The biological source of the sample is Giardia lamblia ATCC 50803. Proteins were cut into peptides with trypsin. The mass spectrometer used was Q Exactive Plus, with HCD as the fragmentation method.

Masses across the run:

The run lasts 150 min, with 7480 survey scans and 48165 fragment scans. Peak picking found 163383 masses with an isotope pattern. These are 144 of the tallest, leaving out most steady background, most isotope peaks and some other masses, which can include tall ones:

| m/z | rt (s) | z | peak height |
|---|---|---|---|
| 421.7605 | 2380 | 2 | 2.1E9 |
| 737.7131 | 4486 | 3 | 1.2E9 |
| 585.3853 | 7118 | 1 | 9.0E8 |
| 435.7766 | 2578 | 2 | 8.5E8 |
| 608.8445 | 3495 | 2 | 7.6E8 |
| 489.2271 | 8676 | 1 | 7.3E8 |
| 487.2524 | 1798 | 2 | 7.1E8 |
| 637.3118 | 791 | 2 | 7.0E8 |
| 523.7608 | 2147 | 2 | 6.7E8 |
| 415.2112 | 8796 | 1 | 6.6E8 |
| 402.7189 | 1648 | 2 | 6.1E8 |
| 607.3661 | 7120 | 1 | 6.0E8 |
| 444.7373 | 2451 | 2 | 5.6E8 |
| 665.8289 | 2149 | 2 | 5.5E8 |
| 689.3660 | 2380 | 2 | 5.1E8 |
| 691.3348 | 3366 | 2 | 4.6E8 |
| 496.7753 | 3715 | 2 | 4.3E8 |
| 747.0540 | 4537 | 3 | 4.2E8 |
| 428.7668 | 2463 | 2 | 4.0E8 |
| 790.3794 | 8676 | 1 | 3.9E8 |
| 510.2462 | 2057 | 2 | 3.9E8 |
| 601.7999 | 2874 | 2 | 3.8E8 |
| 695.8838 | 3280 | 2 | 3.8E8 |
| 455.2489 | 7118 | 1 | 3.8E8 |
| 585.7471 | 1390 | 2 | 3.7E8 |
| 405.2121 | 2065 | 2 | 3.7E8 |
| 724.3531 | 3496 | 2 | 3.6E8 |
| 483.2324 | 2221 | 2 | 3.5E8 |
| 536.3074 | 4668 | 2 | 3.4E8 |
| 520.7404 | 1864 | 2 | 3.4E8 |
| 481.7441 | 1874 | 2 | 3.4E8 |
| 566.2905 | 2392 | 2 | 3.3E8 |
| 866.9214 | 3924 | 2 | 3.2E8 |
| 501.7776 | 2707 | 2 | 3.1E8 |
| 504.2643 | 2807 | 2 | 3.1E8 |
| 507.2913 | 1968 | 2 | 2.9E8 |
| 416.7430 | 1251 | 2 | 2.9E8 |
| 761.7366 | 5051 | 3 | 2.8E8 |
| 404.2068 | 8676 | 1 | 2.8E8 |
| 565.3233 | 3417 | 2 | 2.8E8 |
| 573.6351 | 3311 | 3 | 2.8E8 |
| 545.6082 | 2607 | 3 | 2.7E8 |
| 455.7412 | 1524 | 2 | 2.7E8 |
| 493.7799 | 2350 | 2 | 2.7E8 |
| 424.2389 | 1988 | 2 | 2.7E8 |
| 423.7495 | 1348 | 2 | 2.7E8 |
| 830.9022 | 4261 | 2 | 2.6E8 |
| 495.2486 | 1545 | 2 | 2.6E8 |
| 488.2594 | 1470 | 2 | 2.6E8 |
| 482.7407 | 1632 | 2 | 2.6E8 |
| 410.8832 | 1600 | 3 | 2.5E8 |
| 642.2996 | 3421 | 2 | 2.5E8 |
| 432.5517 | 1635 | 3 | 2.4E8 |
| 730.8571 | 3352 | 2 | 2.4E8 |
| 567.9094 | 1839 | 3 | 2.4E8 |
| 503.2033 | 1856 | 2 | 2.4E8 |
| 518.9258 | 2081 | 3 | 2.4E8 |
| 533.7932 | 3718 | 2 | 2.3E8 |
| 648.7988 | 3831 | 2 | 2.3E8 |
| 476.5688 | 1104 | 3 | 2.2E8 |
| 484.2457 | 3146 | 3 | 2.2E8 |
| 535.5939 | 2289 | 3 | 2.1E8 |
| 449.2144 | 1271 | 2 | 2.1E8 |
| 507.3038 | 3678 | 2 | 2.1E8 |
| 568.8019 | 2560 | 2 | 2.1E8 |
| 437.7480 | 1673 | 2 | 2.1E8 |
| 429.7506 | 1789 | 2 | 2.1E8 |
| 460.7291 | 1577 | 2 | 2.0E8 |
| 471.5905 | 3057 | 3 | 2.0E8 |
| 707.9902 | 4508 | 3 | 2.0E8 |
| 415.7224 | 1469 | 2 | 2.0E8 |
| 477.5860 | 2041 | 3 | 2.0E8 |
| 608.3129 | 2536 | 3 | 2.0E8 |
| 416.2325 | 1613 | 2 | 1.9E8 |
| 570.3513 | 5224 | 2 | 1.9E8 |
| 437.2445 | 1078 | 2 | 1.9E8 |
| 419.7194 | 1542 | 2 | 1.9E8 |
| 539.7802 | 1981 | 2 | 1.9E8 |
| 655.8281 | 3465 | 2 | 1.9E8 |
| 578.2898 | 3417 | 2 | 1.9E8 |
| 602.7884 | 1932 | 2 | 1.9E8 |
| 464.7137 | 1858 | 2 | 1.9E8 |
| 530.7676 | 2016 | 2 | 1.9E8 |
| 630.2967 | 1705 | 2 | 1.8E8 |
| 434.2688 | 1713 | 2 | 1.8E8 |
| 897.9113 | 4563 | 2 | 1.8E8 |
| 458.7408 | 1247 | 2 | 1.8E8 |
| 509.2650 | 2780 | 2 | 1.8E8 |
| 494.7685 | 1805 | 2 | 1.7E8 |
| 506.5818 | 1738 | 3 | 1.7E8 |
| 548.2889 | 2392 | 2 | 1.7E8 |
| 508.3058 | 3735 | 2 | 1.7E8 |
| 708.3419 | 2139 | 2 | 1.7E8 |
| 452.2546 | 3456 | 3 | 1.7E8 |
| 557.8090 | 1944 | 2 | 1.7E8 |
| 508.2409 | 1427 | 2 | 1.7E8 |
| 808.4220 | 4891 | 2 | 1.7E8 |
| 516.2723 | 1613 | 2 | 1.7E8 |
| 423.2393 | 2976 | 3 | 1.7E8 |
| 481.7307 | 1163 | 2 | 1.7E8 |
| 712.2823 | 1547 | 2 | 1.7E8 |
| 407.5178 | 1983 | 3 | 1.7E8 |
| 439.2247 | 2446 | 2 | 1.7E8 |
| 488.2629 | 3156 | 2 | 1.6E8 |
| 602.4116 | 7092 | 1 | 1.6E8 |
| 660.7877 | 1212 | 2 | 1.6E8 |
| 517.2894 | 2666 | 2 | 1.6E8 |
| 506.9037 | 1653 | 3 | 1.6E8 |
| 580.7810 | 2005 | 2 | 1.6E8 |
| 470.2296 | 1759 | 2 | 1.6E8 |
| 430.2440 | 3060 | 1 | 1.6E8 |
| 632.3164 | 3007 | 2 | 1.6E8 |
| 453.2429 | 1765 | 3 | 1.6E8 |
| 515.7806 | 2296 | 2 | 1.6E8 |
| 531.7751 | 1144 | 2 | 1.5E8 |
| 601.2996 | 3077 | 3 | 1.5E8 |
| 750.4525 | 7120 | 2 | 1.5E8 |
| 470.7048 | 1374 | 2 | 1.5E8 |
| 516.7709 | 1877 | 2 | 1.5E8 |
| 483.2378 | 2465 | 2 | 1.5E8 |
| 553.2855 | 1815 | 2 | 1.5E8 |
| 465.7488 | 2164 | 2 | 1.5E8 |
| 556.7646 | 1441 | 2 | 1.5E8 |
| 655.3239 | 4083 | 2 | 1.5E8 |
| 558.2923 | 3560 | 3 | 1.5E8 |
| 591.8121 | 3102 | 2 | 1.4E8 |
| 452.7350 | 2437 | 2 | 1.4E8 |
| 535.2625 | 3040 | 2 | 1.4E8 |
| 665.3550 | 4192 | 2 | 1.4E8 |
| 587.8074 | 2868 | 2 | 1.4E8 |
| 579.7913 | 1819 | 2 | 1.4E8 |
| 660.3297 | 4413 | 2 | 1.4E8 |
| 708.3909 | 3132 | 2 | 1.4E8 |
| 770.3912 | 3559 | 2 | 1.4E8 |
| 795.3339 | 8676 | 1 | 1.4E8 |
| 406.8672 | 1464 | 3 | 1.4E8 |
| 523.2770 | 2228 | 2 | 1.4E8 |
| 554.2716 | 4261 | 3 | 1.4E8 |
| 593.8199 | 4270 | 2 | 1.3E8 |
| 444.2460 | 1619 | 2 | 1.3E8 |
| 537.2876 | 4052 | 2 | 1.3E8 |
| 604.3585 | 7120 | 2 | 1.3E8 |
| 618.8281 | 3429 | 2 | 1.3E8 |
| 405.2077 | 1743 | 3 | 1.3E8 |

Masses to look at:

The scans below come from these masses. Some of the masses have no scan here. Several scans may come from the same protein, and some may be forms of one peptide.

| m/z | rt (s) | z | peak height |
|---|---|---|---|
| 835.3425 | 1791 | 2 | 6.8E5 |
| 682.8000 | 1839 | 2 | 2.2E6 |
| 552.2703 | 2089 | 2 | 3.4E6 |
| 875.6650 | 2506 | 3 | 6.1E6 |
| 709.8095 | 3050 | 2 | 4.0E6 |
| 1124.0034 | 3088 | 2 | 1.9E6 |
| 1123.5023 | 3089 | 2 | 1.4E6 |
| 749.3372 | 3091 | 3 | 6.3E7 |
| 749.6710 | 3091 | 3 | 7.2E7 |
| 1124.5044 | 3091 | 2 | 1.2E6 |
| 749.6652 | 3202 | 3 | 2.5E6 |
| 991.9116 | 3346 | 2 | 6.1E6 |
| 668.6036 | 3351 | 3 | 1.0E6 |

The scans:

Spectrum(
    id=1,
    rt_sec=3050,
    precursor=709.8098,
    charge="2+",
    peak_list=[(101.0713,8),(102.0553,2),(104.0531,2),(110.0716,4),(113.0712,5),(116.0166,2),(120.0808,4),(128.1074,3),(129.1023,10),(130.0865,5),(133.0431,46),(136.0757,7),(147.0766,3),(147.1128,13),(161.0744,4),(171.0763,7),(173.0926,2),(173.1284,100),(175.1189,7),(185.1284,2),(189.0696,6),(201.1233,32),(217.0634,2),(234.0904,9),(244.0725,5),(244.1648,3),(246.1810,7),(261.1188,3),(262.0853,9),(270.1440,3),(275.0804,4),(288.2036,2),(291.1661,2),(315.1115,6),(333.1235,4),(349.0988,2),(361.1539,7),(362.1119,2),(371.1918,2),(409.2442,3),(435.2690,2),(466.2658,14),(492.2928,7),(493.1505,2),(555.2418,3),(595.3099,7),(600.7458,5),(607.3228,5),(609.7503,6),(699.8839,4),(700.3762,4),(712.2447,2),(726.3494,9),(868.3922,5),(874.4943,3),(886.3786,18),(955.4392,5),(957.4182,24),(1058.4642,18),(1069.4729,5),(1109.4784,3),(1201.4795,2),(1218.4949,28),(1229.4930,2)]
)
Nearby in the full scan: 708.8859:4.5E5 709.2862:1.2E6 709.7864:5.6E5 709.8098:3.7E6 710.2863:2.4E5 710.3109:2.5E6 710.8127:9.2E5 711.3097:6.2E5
Best candidate: TVC(cam)TAC(cam)MEGYVK
P(correct): 99%
Other possibilities: n/a
Source protein: VSP with INR (GL50803_0014586, A0A644F893)
Matched peaks: y1 = 147.1128; y2 = 246.1810; y3 = 409.2442; y4 = 466.2658; y5 = 595.3099; y6 = 726.3494; y7 = 886.3786; y8 = 957.4182; y9 = 1058.4642; y10 = 1218.4949; y10++ = 609.7503; b2 = 201.1233; b3 = 361.1539; y1-H2O = 129.1023; y1-NH3 = 130.0865; y10-H2O++ = 600.7458; a2 = 173.1284; int TA = 173.0926; int C(cam)T-CO = 234.0904; int C(cam)T-H2O = 244.0725; int C(cam)T = 262.0853; int C(cam)TA-H2O = 315.1115; int C(cam)TA = 333.1235; int C(cam)TAC(cam) = 493.1505; imm(E) = 102.0553; imm(M) = 104.0531; imm(C(cam)) = 133.0431; imm(Y) = 136.0757

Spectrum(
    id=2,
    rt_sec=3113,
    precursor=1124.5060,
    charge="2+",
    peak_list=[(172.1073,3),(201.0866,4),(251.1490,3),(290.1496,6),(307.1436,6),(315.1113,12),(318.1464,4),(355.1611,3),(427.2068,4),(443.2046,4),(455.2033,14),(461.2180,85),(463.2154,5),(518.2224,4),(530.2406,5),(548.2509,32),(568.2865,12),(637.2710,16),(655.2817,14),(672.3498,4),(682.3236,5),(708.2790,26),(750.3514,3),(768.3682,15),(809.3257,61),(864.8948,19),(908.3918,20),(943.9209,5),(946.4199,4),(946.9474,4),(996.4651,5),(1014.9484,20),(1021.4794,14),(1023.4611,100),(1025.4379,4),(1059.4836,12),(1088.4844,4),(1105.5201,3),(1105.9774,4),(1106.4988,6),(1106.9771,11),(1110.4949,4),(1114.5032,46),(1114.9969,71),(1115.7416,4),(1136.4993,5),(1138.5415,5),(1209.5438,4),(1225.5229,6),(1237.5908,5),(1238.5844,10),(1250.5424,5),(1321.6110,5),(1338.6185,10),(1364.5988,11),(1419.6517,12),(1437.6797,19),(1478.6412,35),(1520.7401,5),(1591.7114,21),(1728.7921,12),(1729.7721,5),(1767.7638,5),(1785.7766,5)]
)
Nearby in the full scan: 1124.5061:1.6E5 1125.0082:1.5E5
Best candidate: EAPGYHLNNNDLVTC(cam)SPGC(cam)K at M+2
P(correct): 99%
Other possibilities: n/a
Source protein: VSP with INR (GL50803_0014586, A0A644F893)
Matched peaks: y2 = 307.1436; y4 = 461.2180; y5 = 548.2509; y6 = 708.2790; y7 = 809.3257; y8 = 908.3918; y9 = 1021.4794; y10 = 1136.4993; y11 = 1250.5424; y12 = 1364.5988; y13 = 1478.6412; y14 = 1591.7114; y15 = 1728.7921; y15++ = 864.8948; y16++ = 946.4199; y18++ = 1023.4611; b2 = 201.0866; b4 = 355.1611; b5 = 518.2224; b6 = 655.2817; b7 = 768.3682; b9 = 996.4651; b10 = 1110.4949; b11 = 1225.5229; b12 = 1338.6185; b13 = 1437.6797; b16 = 1785.7766; y4-H2O = 443.2046; y5-H2O = 530.2406; y18-NH3++ = 1014.9484; b6-H2O = 637.2710; b7-H2O = 750.3514; b13-H2O = 1419.6517; b14-H2O = 1520.7401; b16-H2O = 1767.7638; precursor-H2O++ = 1114.5032; precursor-NH3++ = 1114.9969; int HL = 251.1490; int PGC(cam) = 315.1113; int PGY = 318.1464; int PGYH = 455.2033; int PGYHL = 568.2865

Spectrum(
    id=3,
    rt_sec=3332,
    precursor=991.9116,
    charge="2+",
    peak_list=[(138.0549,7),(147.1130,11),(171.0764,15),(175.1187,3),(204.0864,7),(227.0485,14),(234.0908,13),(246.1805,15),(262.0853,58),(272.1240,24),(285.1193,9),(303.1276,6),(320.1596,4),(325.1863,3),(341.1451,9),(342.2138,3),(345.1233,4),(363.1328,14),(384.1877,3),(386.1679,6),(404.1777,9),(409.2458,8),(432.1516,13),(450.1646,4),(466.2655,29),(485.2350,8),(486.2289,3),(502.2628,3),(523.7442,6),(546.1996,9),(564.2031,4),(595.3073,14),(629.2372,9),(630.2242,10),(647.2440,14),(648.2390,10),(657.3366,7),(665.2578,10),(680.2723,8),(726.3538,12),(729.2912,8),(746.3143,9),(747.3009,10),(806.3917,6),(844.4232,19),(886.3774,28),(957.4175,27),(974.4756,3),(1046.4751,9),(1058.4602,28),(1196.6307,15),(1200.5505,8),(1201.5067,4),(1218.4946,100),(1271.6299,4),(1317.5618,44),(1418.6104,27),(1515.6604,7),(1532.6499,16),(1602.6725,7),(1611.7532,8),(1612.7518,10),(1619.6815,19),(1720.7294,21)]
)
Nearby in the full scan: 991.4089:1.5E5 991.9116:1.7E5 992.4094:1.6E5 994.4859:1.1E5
Best candidate: TC(cam)TSNTVC(cam)TAC(cam)MEGYVK at M+1
P(correct): 99%
Other possibilities: n/a
Source protein: VSP with INR (GL50803_0014586, A0A644F893)
Matched peaks: y1 = 147.1130; y2 = 246.1805; y3 = 409.2458; y4 = 466.2655; y5 = 595.3073; y6 = 726.3538; y7 = 886.3774; y8 = 957.4175; y9 = 1058.4602; y10 = 1218.4946; y11 = 1317.5618; y12 = 1418.6104; y13 = 1532.6499; y14 = 1619.6815; y15 = 1720.7294; b2 = 262.0853; b3 = 363.1328; b4 = 450.1646; b5 = 564.2031; b6 = 665.2578; b3-H2O = 345.1233; b4-H2O = 432.1516; b5-H2O = 546.1996; b6-H2O = 647.2440; b7-H2O = 746.3143; b7-NH3 = 747.3009; a2 = 234.0908; int TSN-H2O = 285.1193; int TSN = 303.1276; int GYV = 320.1596; int TSNT = 404.1777

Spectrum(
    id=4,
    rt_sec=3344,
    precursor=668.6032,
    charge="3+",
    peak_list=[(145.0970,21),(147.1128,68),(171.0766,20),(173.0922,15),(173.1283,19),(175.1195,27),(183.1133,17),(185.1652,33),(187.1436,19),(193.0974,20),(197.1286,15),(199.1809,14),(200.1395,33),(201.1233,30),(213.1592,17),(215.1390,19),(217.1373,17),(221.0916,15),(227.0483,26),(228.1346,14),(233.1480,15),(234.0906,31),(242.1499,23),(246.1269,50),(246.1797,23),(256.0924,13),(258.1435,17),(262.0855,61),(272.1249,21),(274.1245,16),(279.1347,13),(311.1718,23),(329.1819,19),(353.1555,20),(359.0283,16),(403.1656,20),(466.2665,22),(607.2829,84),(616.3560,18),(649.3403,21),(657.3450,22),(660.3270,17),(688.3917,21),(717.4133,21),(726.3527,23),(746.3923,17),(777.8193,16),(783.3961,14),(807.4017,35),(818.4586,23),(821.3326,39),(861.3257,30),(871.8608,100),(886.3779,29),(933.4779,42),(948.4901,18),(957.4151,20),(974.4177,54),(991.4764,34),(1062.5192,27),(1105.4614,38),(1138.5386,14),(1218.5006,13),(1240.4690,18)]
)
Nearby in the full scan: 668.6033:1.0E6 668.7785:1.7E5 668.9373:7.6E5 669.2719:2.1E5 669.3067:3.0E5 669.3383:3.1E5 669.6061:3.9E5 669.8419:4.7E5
Best candidate: not identified

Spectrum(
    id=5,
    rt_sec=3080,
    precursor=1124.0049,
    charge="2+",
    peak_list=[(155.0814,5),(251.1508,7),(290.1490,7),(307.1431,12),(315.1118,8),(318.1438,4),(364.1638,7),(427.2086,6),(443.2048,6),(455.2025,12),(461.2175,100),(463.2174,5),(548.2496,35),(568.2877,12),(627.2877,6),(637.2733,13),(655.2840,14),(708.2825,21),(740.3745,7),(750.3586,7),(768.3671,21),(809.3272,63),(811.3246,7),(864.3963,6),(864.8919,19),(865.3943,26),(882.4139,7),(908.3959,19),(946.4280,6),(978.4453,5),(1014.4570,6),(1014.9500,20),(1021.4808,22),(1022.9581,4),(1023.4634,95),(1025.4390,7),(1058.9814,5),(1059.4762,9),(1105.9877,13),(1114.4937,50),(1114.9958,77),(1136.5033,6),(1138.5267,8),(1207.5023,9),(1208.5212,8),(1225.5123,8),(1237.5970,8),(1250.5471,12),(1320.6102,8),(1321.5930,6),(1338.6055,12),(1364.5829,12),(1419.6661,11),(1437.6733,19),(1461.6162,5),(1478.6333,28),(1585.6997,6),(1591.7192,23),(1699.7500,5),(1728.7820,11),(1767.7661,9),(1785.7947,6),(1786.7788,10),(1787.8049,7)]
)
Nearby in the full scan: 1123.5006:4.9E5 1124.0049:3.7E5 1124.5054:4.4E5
Best candidate: EAPGYHLNNNDLVTC(cam)SPGC(cam)K at M+1
P(correct): 99%
Other possibilities: n/a
Source protein: VSP with INR (GL50803_0014586, A0A644F893)
Matched peaks: y2 = 307.1431; y3 = 364.1638; y4 = 461.2175; y5 = 548.2496; y6 = 708.2825; y7 = 809.3272; y8 = 908.3959; y9 = 1021.4808; y10 = 1136.5033; y11 = 1250.5471; y12 = 1364.5829; y13 = 1478.6333; y14 = 1591.7192; y15 = 1728.7820; y15++ = 864.8919; y16++ = 946.4280; y18++ = 1023.4634; y19++ = 1058.9814; b6 = 655.2840; b7 = 768.3671; b8 = 882.4139; b11 = 1225.5123; b12 = 1338.6055; b13 = 1437.6733; b16 = 1785.7947; y4-H2O = 443.2048; y13-NH3 = 1461.6162; y18-H2O++ = 1014.4570; y18-NH3++ = 1014.9500; b6-H2O = 637.2733; b7-H2O = 750.3586; b8-H2O = 864.3963; b9-H2O = 978.4453; b11-H2O = 1207.5023; b13-H2O = 1419.6661; b16-H2O = 1767.7661; a6 = 627.2877; a7 = 740.3745; precursor-H2O++ = 1114.4937; precursor-NH3++ = 1114.9958; int PG = 155.0814; int HL = 251.1508; int PGC(cam) = 315.1118; int PGY = 318.1438; int PGYH = 455.2025; int PGYHL = 568.2877; y15++ isotope = 865.3943; y19++ isotope = 1059.4762

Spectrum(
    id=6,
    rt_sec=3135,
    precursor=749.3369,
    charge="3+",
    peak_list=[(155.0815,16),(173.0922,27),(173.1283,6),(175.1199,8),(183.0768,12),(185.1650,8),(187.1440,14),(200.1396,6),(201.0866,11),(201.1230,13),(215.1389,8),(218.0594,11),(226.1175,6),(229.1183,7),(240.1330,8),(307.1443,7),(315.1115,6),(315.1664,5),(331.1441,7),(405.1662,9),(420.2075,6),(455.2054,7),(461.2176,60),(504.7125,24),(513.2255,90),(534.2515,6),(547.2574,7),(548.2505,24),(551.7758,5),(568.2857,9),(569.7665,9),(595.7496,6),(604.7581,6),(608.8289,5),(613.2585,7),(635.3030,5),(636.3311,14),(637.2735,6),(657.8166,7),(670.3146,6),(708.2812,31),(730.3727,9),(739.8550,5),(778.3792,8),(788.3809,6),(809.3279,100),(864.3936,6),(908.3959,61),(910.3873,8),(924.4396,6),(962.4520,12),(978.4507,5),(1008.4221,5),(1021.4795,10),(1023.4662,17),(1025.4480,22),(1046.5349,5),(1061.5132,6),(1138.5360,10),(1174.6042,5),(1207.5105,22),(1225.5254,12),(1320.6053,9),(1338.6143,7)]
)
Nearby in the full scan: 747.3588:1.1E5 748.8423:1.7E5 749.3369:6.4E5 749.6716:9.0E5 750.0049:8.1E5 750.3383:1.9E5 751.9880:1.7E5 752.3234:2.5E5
Best candidate: EAPGYHLNNNDLVTC(cam)SPGC(cam)K
P(correct): 90%
Other possibilities: n/a
Source protein: VSP with INR (GL50803_0014586, A0A644F893)
Matched peaks: y2 = 307.1443; y4 = 461.2176; y5 = 548.2505; y6 = 708.2812; y7 = 809.3279; y7++ = 405.1662; y8 = 908.3959; y9 = 1021.4795; y18++ = 1023.4662; b2 = 201.0866; b11 = 1225.5254; b11++ = 613.2585; b12 = 1338.6143; b2-H2O = 183.0768; b6-H2O = 637.2735; b8-H2O = 864.3936; b9-H2O = 978.4507; b11-H2O = 1207.5105; b11-NH3++ = 604.7581; b12-H2O = 1320.6053; a2 = 173.0922; int PG = 155.0815; int VT-CO = 173.1283; int VT = 201.1230; int GC(cam) = 218.0594; int APG = 226.1175; int DL = 229.1183; int PGC(cam) = 315.1115; int PGYH = 455.2054; int PGYHL = 568.2857

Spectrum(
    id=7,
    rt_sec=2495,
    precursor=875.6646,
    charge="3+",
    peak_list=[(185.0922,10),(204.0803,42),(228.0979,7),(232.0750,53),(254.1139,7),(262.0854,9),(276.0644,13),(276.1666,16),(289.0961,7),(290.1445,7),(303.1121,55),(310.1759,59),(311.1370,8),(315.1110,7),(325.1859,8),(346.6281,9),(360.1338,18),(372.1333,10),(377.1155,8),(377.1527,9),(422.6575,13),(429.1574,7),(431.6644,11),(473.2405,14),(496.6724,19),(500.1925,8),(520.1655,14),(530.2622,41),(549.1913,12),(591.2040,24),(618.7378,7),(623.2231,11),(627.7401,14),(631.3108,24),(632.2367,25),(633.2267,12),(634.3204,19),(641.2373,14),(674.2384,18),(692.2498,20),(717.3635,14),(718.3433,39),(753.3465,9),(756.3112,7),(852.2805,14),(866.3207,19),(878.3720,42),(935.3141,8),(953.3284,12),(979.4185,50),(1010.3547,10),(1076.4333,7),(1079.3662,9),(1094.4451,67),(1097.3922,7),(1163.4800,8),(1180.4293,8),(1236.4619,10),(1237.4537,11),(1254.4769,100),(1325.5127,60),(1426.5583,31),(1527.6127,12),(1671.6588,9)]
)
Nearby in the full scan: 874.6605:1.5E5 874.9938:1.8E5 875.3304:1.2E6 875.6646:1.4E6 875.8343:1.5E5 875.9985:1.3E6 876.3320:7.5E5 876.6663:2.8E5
Best candidate: C(cam)AAGC(cam)ATC(cam)TGSTTAC(cam)DTC(cam)STGYYK at M+1
P(correct): 99%
Other possibilities: n/a
Source protein: VSP with INR (GL50803_0014586, A0A644F893)
Matched peaks: y2 = 310.1759; y3 = 473.2405; y4 = 530.2622; y5 = 631.3108; y6 = 718.3433; y7 = 878.3720; y8 = 979.4185; y9 = 1094.4451; y10 = 1254.4769; y10++ = 627.7401; y11 = 1325.5127; y12 = 1426.5583; y13 = 1527.6127; y15 = 1671.6588; b2 = 232.0750; b3 = 303.1121; b4 = 360.1338; b5 = 520.1655; b6 = 591.2040; b7 = 692.2498; b8 = 852.2805; b9 = 953.3284; b10 = 1010.3547; b11 = 1097.3922; y9-H2O = 1076.4333; y10-H2O = 1236.4619; y10-NH3 = 1237.4537; y10-H2O++ = 618.7378; b7-H2O = 674.2384; b9-H2O = 935.3141; b11-H2O = 1079.3662; b12-H2O = 1180.4293; a2 = 204.0803; int TC(cam) = 262.0854; int C(cam)D = 276.0644; int AGC(cam) = 289.0961; int C(cam)DT = 377.1155

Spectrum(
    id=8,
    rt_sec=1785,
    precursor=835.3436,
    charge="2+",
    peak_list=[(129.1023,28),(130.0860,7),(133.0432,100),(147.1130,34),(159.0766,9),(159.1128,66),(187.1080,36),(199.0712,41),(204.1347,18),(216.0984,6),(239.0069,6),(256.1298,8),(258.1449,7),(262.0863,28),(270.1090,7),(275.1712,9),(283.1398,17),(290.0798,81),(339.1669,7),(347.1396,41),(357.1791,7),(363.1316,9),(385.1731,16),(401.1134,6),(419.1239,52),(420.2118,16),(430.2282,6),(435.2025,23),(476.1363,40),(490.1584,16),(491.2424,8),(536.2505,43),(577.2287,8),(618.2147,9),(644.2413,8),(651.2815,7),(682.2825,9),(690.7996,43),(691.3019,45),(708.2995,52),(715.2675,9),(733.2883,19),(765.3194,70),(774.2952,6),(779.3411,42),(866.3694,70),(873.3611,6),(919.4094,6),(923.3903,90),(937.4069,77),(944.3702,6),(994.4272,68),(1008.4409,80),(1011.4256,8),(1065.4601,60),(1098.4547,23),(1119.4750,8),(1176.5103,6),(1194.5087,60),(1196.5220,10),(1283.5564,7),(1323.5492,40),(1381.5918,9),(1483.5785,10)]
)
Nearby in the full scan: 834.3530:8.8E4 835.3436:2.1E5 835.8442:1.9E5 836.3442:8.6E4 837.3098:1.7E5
Best candidate: SVC(cam)EE(cam)AASAGDTC(cam)QK
P(correct): 70%
Other possibilities: n/a
Source protein: VSP with INR (GL50803_0014586, A0A644F893), if the peptide is right
Matched peaks: y1 = 147.1130; y2 = 275.1712; y3 = 435.2025; y4 = 536.2505; y5 = 651.2815; y6 = 708.2995; y7 = 779.3411; y8 = 866.3694; y9 = 937.4069; y10 = 1008.4409; y11 = 1194.5087; y12 = 1323.5492; y13 = 1483.5785; b2 = 187.1080; b3 = 347.1396; b6 = 733.2883; y1-H2O = 129.1023; y1-NH3 = 130.0860; y2-NH3 = 258.1449; b5-H2O = 644.2413; b6-H2O = 715.2675; a2 = 159.1128; int AS = 159.0766; int SAG = 216.0984; int TC(cam) = 262.0863; int C(cam)E = 290.0798; imm(C(cam)) = 133.0432

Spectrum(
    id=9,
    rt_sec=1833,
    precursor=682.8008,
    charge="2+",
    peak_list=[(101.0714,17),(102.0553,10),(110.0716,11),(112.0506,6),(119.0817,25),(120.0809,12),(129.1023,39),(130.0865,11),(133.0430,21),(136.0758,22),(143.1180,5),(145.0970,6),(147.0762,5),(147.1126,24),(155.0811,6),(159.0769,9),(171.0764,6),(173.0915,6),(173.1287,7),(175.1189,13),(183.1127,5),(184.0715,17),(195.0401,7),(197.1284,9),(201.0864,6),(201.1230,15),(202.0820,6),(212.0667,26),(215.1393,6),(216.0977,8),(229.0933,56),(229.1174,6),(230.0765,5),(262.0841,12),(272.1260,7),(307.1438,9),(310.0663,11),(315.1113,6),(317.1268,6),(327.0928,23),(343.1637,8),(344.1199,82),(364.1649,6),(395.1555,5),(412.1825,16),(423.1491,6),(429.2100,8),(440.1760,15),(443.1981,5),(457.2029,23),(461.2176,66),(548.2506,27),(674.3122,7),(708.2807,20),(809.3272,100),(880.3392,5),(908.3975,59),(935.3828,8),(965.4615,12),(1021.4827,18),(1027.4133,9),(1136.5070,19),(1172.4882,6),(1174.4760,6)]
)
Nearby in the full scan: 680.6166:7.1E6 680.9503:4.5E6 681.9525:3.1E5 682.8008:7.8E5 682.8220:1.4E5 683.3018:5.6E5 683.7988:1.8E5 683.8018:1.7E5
Relative to scan 6, this peptide measures about 881.40 Da lighter. Recurring here: that scan's y2, y4, y5, y6, y7, y8 and y9. Shifted by that mass: that scan's b11 to 344.1199 (b3 here), b12 to 457.2029 (b4 here).
Best candidate: NNDLVTC(cam)SPGC(cam)K
P(correct): 99%
Other possibilities: n/a
Source protein: VSP with INR (GL50803_0014586, A0A644F893)
Matched peaks: y1 = 147.1126; y2 = 307.1438; y3 = 364.1649; y4 = 461.2176; y5 = 548.2506; y6 = 708.2807; y7 = 809.3272; y8 = 908.3975; y9 = 1021.4827; y10 = 1136.5070; b2 = 229.0933; b3 = 344.1199; b4 = 457.2029; y1-H2O = 129.1023; y1-NH3 = 130.0865; b2-NH3 = 212.0667; b3-NH3 = 327.0928; b4-NH3 = 440.1760; a4 = 429.2100; int PG = 155.0811; int VT-CO = 173.1287; int VT-H2O = 183.1127; int VT = 201.1230; int ND-CO = 202.0820; int DL = 229.1174; int ND = 230.0765; int TC(cam) = 262.0841; int PGC(cam) = 315.1113; int NDL = 343.1637; imm(C(cam)) = 133.0430

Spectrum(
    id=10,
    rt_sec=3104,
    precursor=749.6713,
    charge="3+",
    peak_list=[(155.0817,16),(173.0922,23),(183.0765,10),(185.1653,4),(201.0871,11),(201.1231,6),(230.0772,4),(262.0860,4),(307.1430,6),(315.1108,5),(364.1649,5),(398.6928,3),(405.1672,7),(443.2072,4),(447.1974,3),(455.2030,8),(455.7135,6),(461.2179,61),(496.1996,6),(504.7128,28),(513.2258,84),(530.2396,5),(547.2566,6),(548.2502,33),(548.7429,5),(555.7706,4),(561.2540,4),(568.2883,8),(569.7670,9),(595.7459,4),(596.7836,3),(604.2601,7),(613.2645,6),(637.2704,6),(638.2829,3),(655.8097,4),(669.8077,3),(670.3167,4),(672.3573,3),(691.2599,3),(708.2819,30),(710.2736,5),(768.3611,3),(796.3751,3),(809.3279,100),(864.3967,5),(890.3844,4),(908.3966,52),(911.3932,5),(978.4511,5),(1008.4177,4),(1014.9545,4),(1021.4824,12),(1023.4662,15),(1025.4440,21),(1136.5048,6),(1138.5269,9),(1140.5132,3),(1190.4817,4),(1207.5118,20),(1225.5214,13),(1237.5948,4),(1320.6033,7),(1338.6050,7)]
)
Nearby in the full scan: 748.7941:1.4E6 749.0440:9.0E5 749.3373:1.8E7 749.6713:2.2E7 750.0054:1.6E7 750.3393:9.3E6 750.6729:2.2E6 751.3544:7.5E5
Best candidate: EAPGYHLNNNDLVTC(cam)SPGC(cam)K at M+1
P(correct): 99%
Other possibilities: n/a
Source protein: VSP with INR (GL50803_0014586, A0A644F893)
Matched peaks: y2 = 307.1430; y3 = 364.1649; y4 = 461.2179; y5 = 548.2502; y6 = 708.2819; y7 = 809.3279; y7++ = 405.1672; y8 = 908.3966; y9 = 1021.4824; y10 = 1136.5048; y18++ = 1023.4662; b2 = 201.0871; b7 = 768.3611; b11 = 1225.5214; b11++ = 613.2645; b12 = 1338.6050; b12++ = 669.8077; y4-H2O = 443.2072; y5-H2O = 530.2396; y6-NH3 = 691.2599; y8-H2O = 890.3844; y18-NH3++ = 1014.9545; b2-H2O = 183.0765; b6-H2O = 637.2704; b8-H2O = 864.3967; b9-H2O = 978.4511; b11-H2O = 1207.5118; b11-H2O++ = 604.2601; b12-H2O = 1320.6033; a2 = 173.0922; int PG = 155.0817; int VT = 201.1231; int ND = 230.0772; int TC(cam) = 262.0860; int PGC(cam) = 315.1108; int PGYH = 455.2030; int PGYHL = 568.2883

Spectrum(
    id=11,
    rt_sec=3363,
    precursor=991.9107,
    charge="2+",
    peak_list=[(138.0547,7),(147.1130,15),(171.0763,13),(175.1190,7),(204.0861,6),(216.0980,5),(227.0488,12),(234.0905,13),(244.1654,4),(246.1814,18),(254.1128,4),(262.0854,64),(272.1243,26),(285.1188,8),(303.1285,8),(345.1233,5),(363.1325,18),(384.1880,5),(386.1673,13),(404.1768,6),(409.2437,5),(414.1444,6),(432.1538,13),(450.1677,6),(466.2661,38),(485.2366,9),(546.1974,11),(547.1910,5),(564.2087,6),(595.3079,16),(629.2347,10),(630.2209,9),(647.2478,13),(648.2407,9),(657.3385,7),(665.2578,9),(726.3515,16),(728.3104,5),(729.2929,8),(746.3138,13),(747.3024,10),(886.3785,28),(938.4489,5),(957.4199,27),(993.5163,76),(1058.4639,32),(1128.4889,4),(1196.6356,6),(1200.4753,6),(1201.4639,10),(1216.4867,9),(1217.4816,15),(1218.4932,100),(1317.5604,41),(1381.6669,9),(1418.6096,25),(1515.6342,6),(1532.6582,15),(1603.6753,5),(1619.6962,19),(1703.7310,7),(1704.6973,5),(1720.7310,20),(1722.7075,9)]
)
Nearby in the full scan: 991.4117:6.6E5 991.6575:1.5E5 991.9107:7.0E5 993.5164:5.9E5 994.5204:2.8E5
Best candidate: TC(cam)TSNTVC(cam)TAC(cam)MEGYVK at M+1
P(correct): 99%
Other possibilities: n/a
Source protein: VSP with INR (GL50803_0014586, A0A644F893)
Matched peaks: y1 = 147.1130; y2 = 246.1814; y3 = 409.2437; y4 = 466.2661; y5 = 595.3079; y6 = 726.3515; y7 = 886.3785; y8 = 957.4199; y9 = 1058.4639; y10 = 1218.4932; y11 = 1317.5604; y12 = 1418.6096; y13 = 1532.6582; y14 = 1619.6962; y15 = 1720.7310; b2 = 262.0854; b3 = 363.1325; b4 = 450.1677; b5 = 564.2087; b6 = 665.2578; y10-H2O = 1200.4753; y10-NH3 = 1201.4639; y13-NH3 = 1515.6342; b3-H2O = 345.1233; b4-H2O = 432.1538; b5-H2O = 546.1974; b6-H2O = 647.2478; b7-H2O = 746.3138; b7-NH3 = 747.3024; a2 = 234.0905; int NT = 216.0980; int TSN-H2O = 285.1188; int TSN = 303.1285; int TSNT = 404.1768

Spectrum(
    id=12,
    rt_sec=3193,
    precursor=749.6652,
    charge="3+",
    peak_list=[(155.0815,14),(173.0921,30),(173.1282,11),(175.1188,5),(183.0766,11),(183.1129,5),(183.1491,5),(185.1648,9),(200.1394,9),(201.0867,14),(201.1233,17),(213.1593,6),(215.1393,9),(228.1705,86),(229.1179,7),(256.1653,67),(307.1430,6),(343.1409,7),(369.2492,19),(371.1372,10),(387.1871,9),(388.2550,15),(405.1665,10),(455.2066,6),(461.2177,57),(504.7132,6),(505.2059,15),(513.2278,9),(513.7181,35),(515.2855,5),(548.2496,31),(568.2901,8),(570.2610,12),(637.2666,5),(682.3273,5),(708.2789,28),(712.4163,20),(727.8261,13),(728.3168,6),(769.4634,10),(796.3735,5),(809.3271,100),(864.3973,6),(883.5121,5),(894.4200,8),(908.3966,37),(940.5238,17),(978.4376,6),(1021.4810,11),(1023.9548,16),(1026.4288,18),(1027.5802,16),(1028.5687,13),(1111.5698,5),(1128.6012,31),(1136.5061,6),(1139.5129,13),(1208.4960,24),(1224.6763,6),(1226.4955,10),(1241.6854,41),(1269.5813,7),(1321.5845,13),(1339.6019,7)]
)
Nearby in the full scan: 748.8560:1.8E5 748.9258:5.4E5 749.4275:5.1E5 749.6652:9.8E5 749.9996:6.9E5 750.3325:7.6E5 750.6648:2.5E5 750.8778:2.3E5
Relative to scan 6, the neutral mass is about 0.98 Da heavier. Shared peaks include that scan's y2, y4, y5, y6, y7, y7++, y8 and y9. Moved by the same mass, divided by the ion's charge: that scan's b11 to 1226.4955, b12 to 1339.6019, y18++ to 1023.9548.
Best candidate: EAPGYHLNNN(deam)DLVTC(cam)SPGC(cam)K
P(correct): 75%
Other possibilities: EAPGYHLNN(deam)NDLVTC(cam)SPGC(cam)K (confidence 10%)
Source protein: VSP with INR (GL50803_0014586, A0A644F893)
Matched peaks, taking the likeliest candidate: y2 = 307.1430; y4 = 461.2177; y5 = 548.2496; y6 = 708.2789; y7 = 809.3271; y7++ = 405.1665; y8 = 908.3966; y9 = 1021.4810; y10 = 1136.5061; y18++ = 1023.9548; b2 = 201.0867; b11 = 1226.4955; b12 = 1339.6019; b2-H2O = 183.0766; b6-H2O = 637.2666; b8-H2O = 864.3973; b9-H2O = 978.4376; b11-H2O = 1208.4960; b12-H2O = 1321.5845; a2 = 173.0921; int PGYH = 455.2066; int PGYHL = 568.2901; int PGYHLN = 682.3273

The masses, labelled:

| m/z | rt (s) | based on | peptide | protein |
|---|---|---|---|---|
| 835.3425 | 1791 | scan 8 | SVC(cam)EE(cam)AASAGDTC(cam)QK (uncertain) | VSP with INR (A0A644F893), if the peptide is right |
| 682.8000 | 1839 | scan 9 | NNDLVTC(cam)SPGC(cam)K | VSP with INR (A0A644F893) |
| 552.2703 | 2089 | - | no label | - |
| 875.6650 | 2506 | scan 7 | C(cam)AAGC(cam)ATC(cam)TGSTTAC(cam)DTC(cam)STGYYK at M+1 | VSP with INR (A0A644F893) |
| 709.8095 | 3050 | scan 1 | TVC(cam)TAC(cam)MEGYVK | VSP with INR (A0A644F893) |
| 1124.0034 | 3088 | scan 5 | EAPGYHLNNNDLVTC(cam)SPGC(cam)K at M+1 | VSP with INR (A0A644F893) |
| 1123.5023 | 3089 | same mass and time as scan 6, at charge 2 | EAPGYHLNNNDLVTC(cam)SPGC(cam)K | VSP with INR (A0A644F893) |
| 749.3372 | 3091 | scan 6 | EAPGYHLNNNDLVTC(cam)SPGC(cam)K | VSP with INR (A0A644F893) |
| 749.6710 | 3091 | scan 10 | EAPGYHLNNNDLVTC(cam)SPGC(cam)K at M+1 | VSP with INR (A0A644F893) |
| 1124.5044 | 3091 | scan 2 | EAPGYHLNNNDLVTC(cam)SPGC(cam)K at M+2 | VSP with INR (A0A644F893) |
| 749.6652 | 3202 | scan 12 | EAPGYHLNNN(deam)DLVTC(cam)SPGC(cam)K (site uncertain) | VSP with INR (A0A644F893) |
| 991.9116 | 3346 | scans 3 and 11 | TC(cam)TSNTVC(cam)TAC(cam)MEGYVK at M+1 | VSP with INR (A0A644F893) |
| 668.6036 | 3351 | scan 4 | no label | - |

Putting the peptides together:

- Scans 1, 2, 3, 5, 6, 7, 9, 10, 11 and 12: 5 peptides of VSP with INR (GL50803_0014586, A0A644F893). These scans cover residues 567-603 and 611-634 of its 719 residues. Scan 8 may belong here too.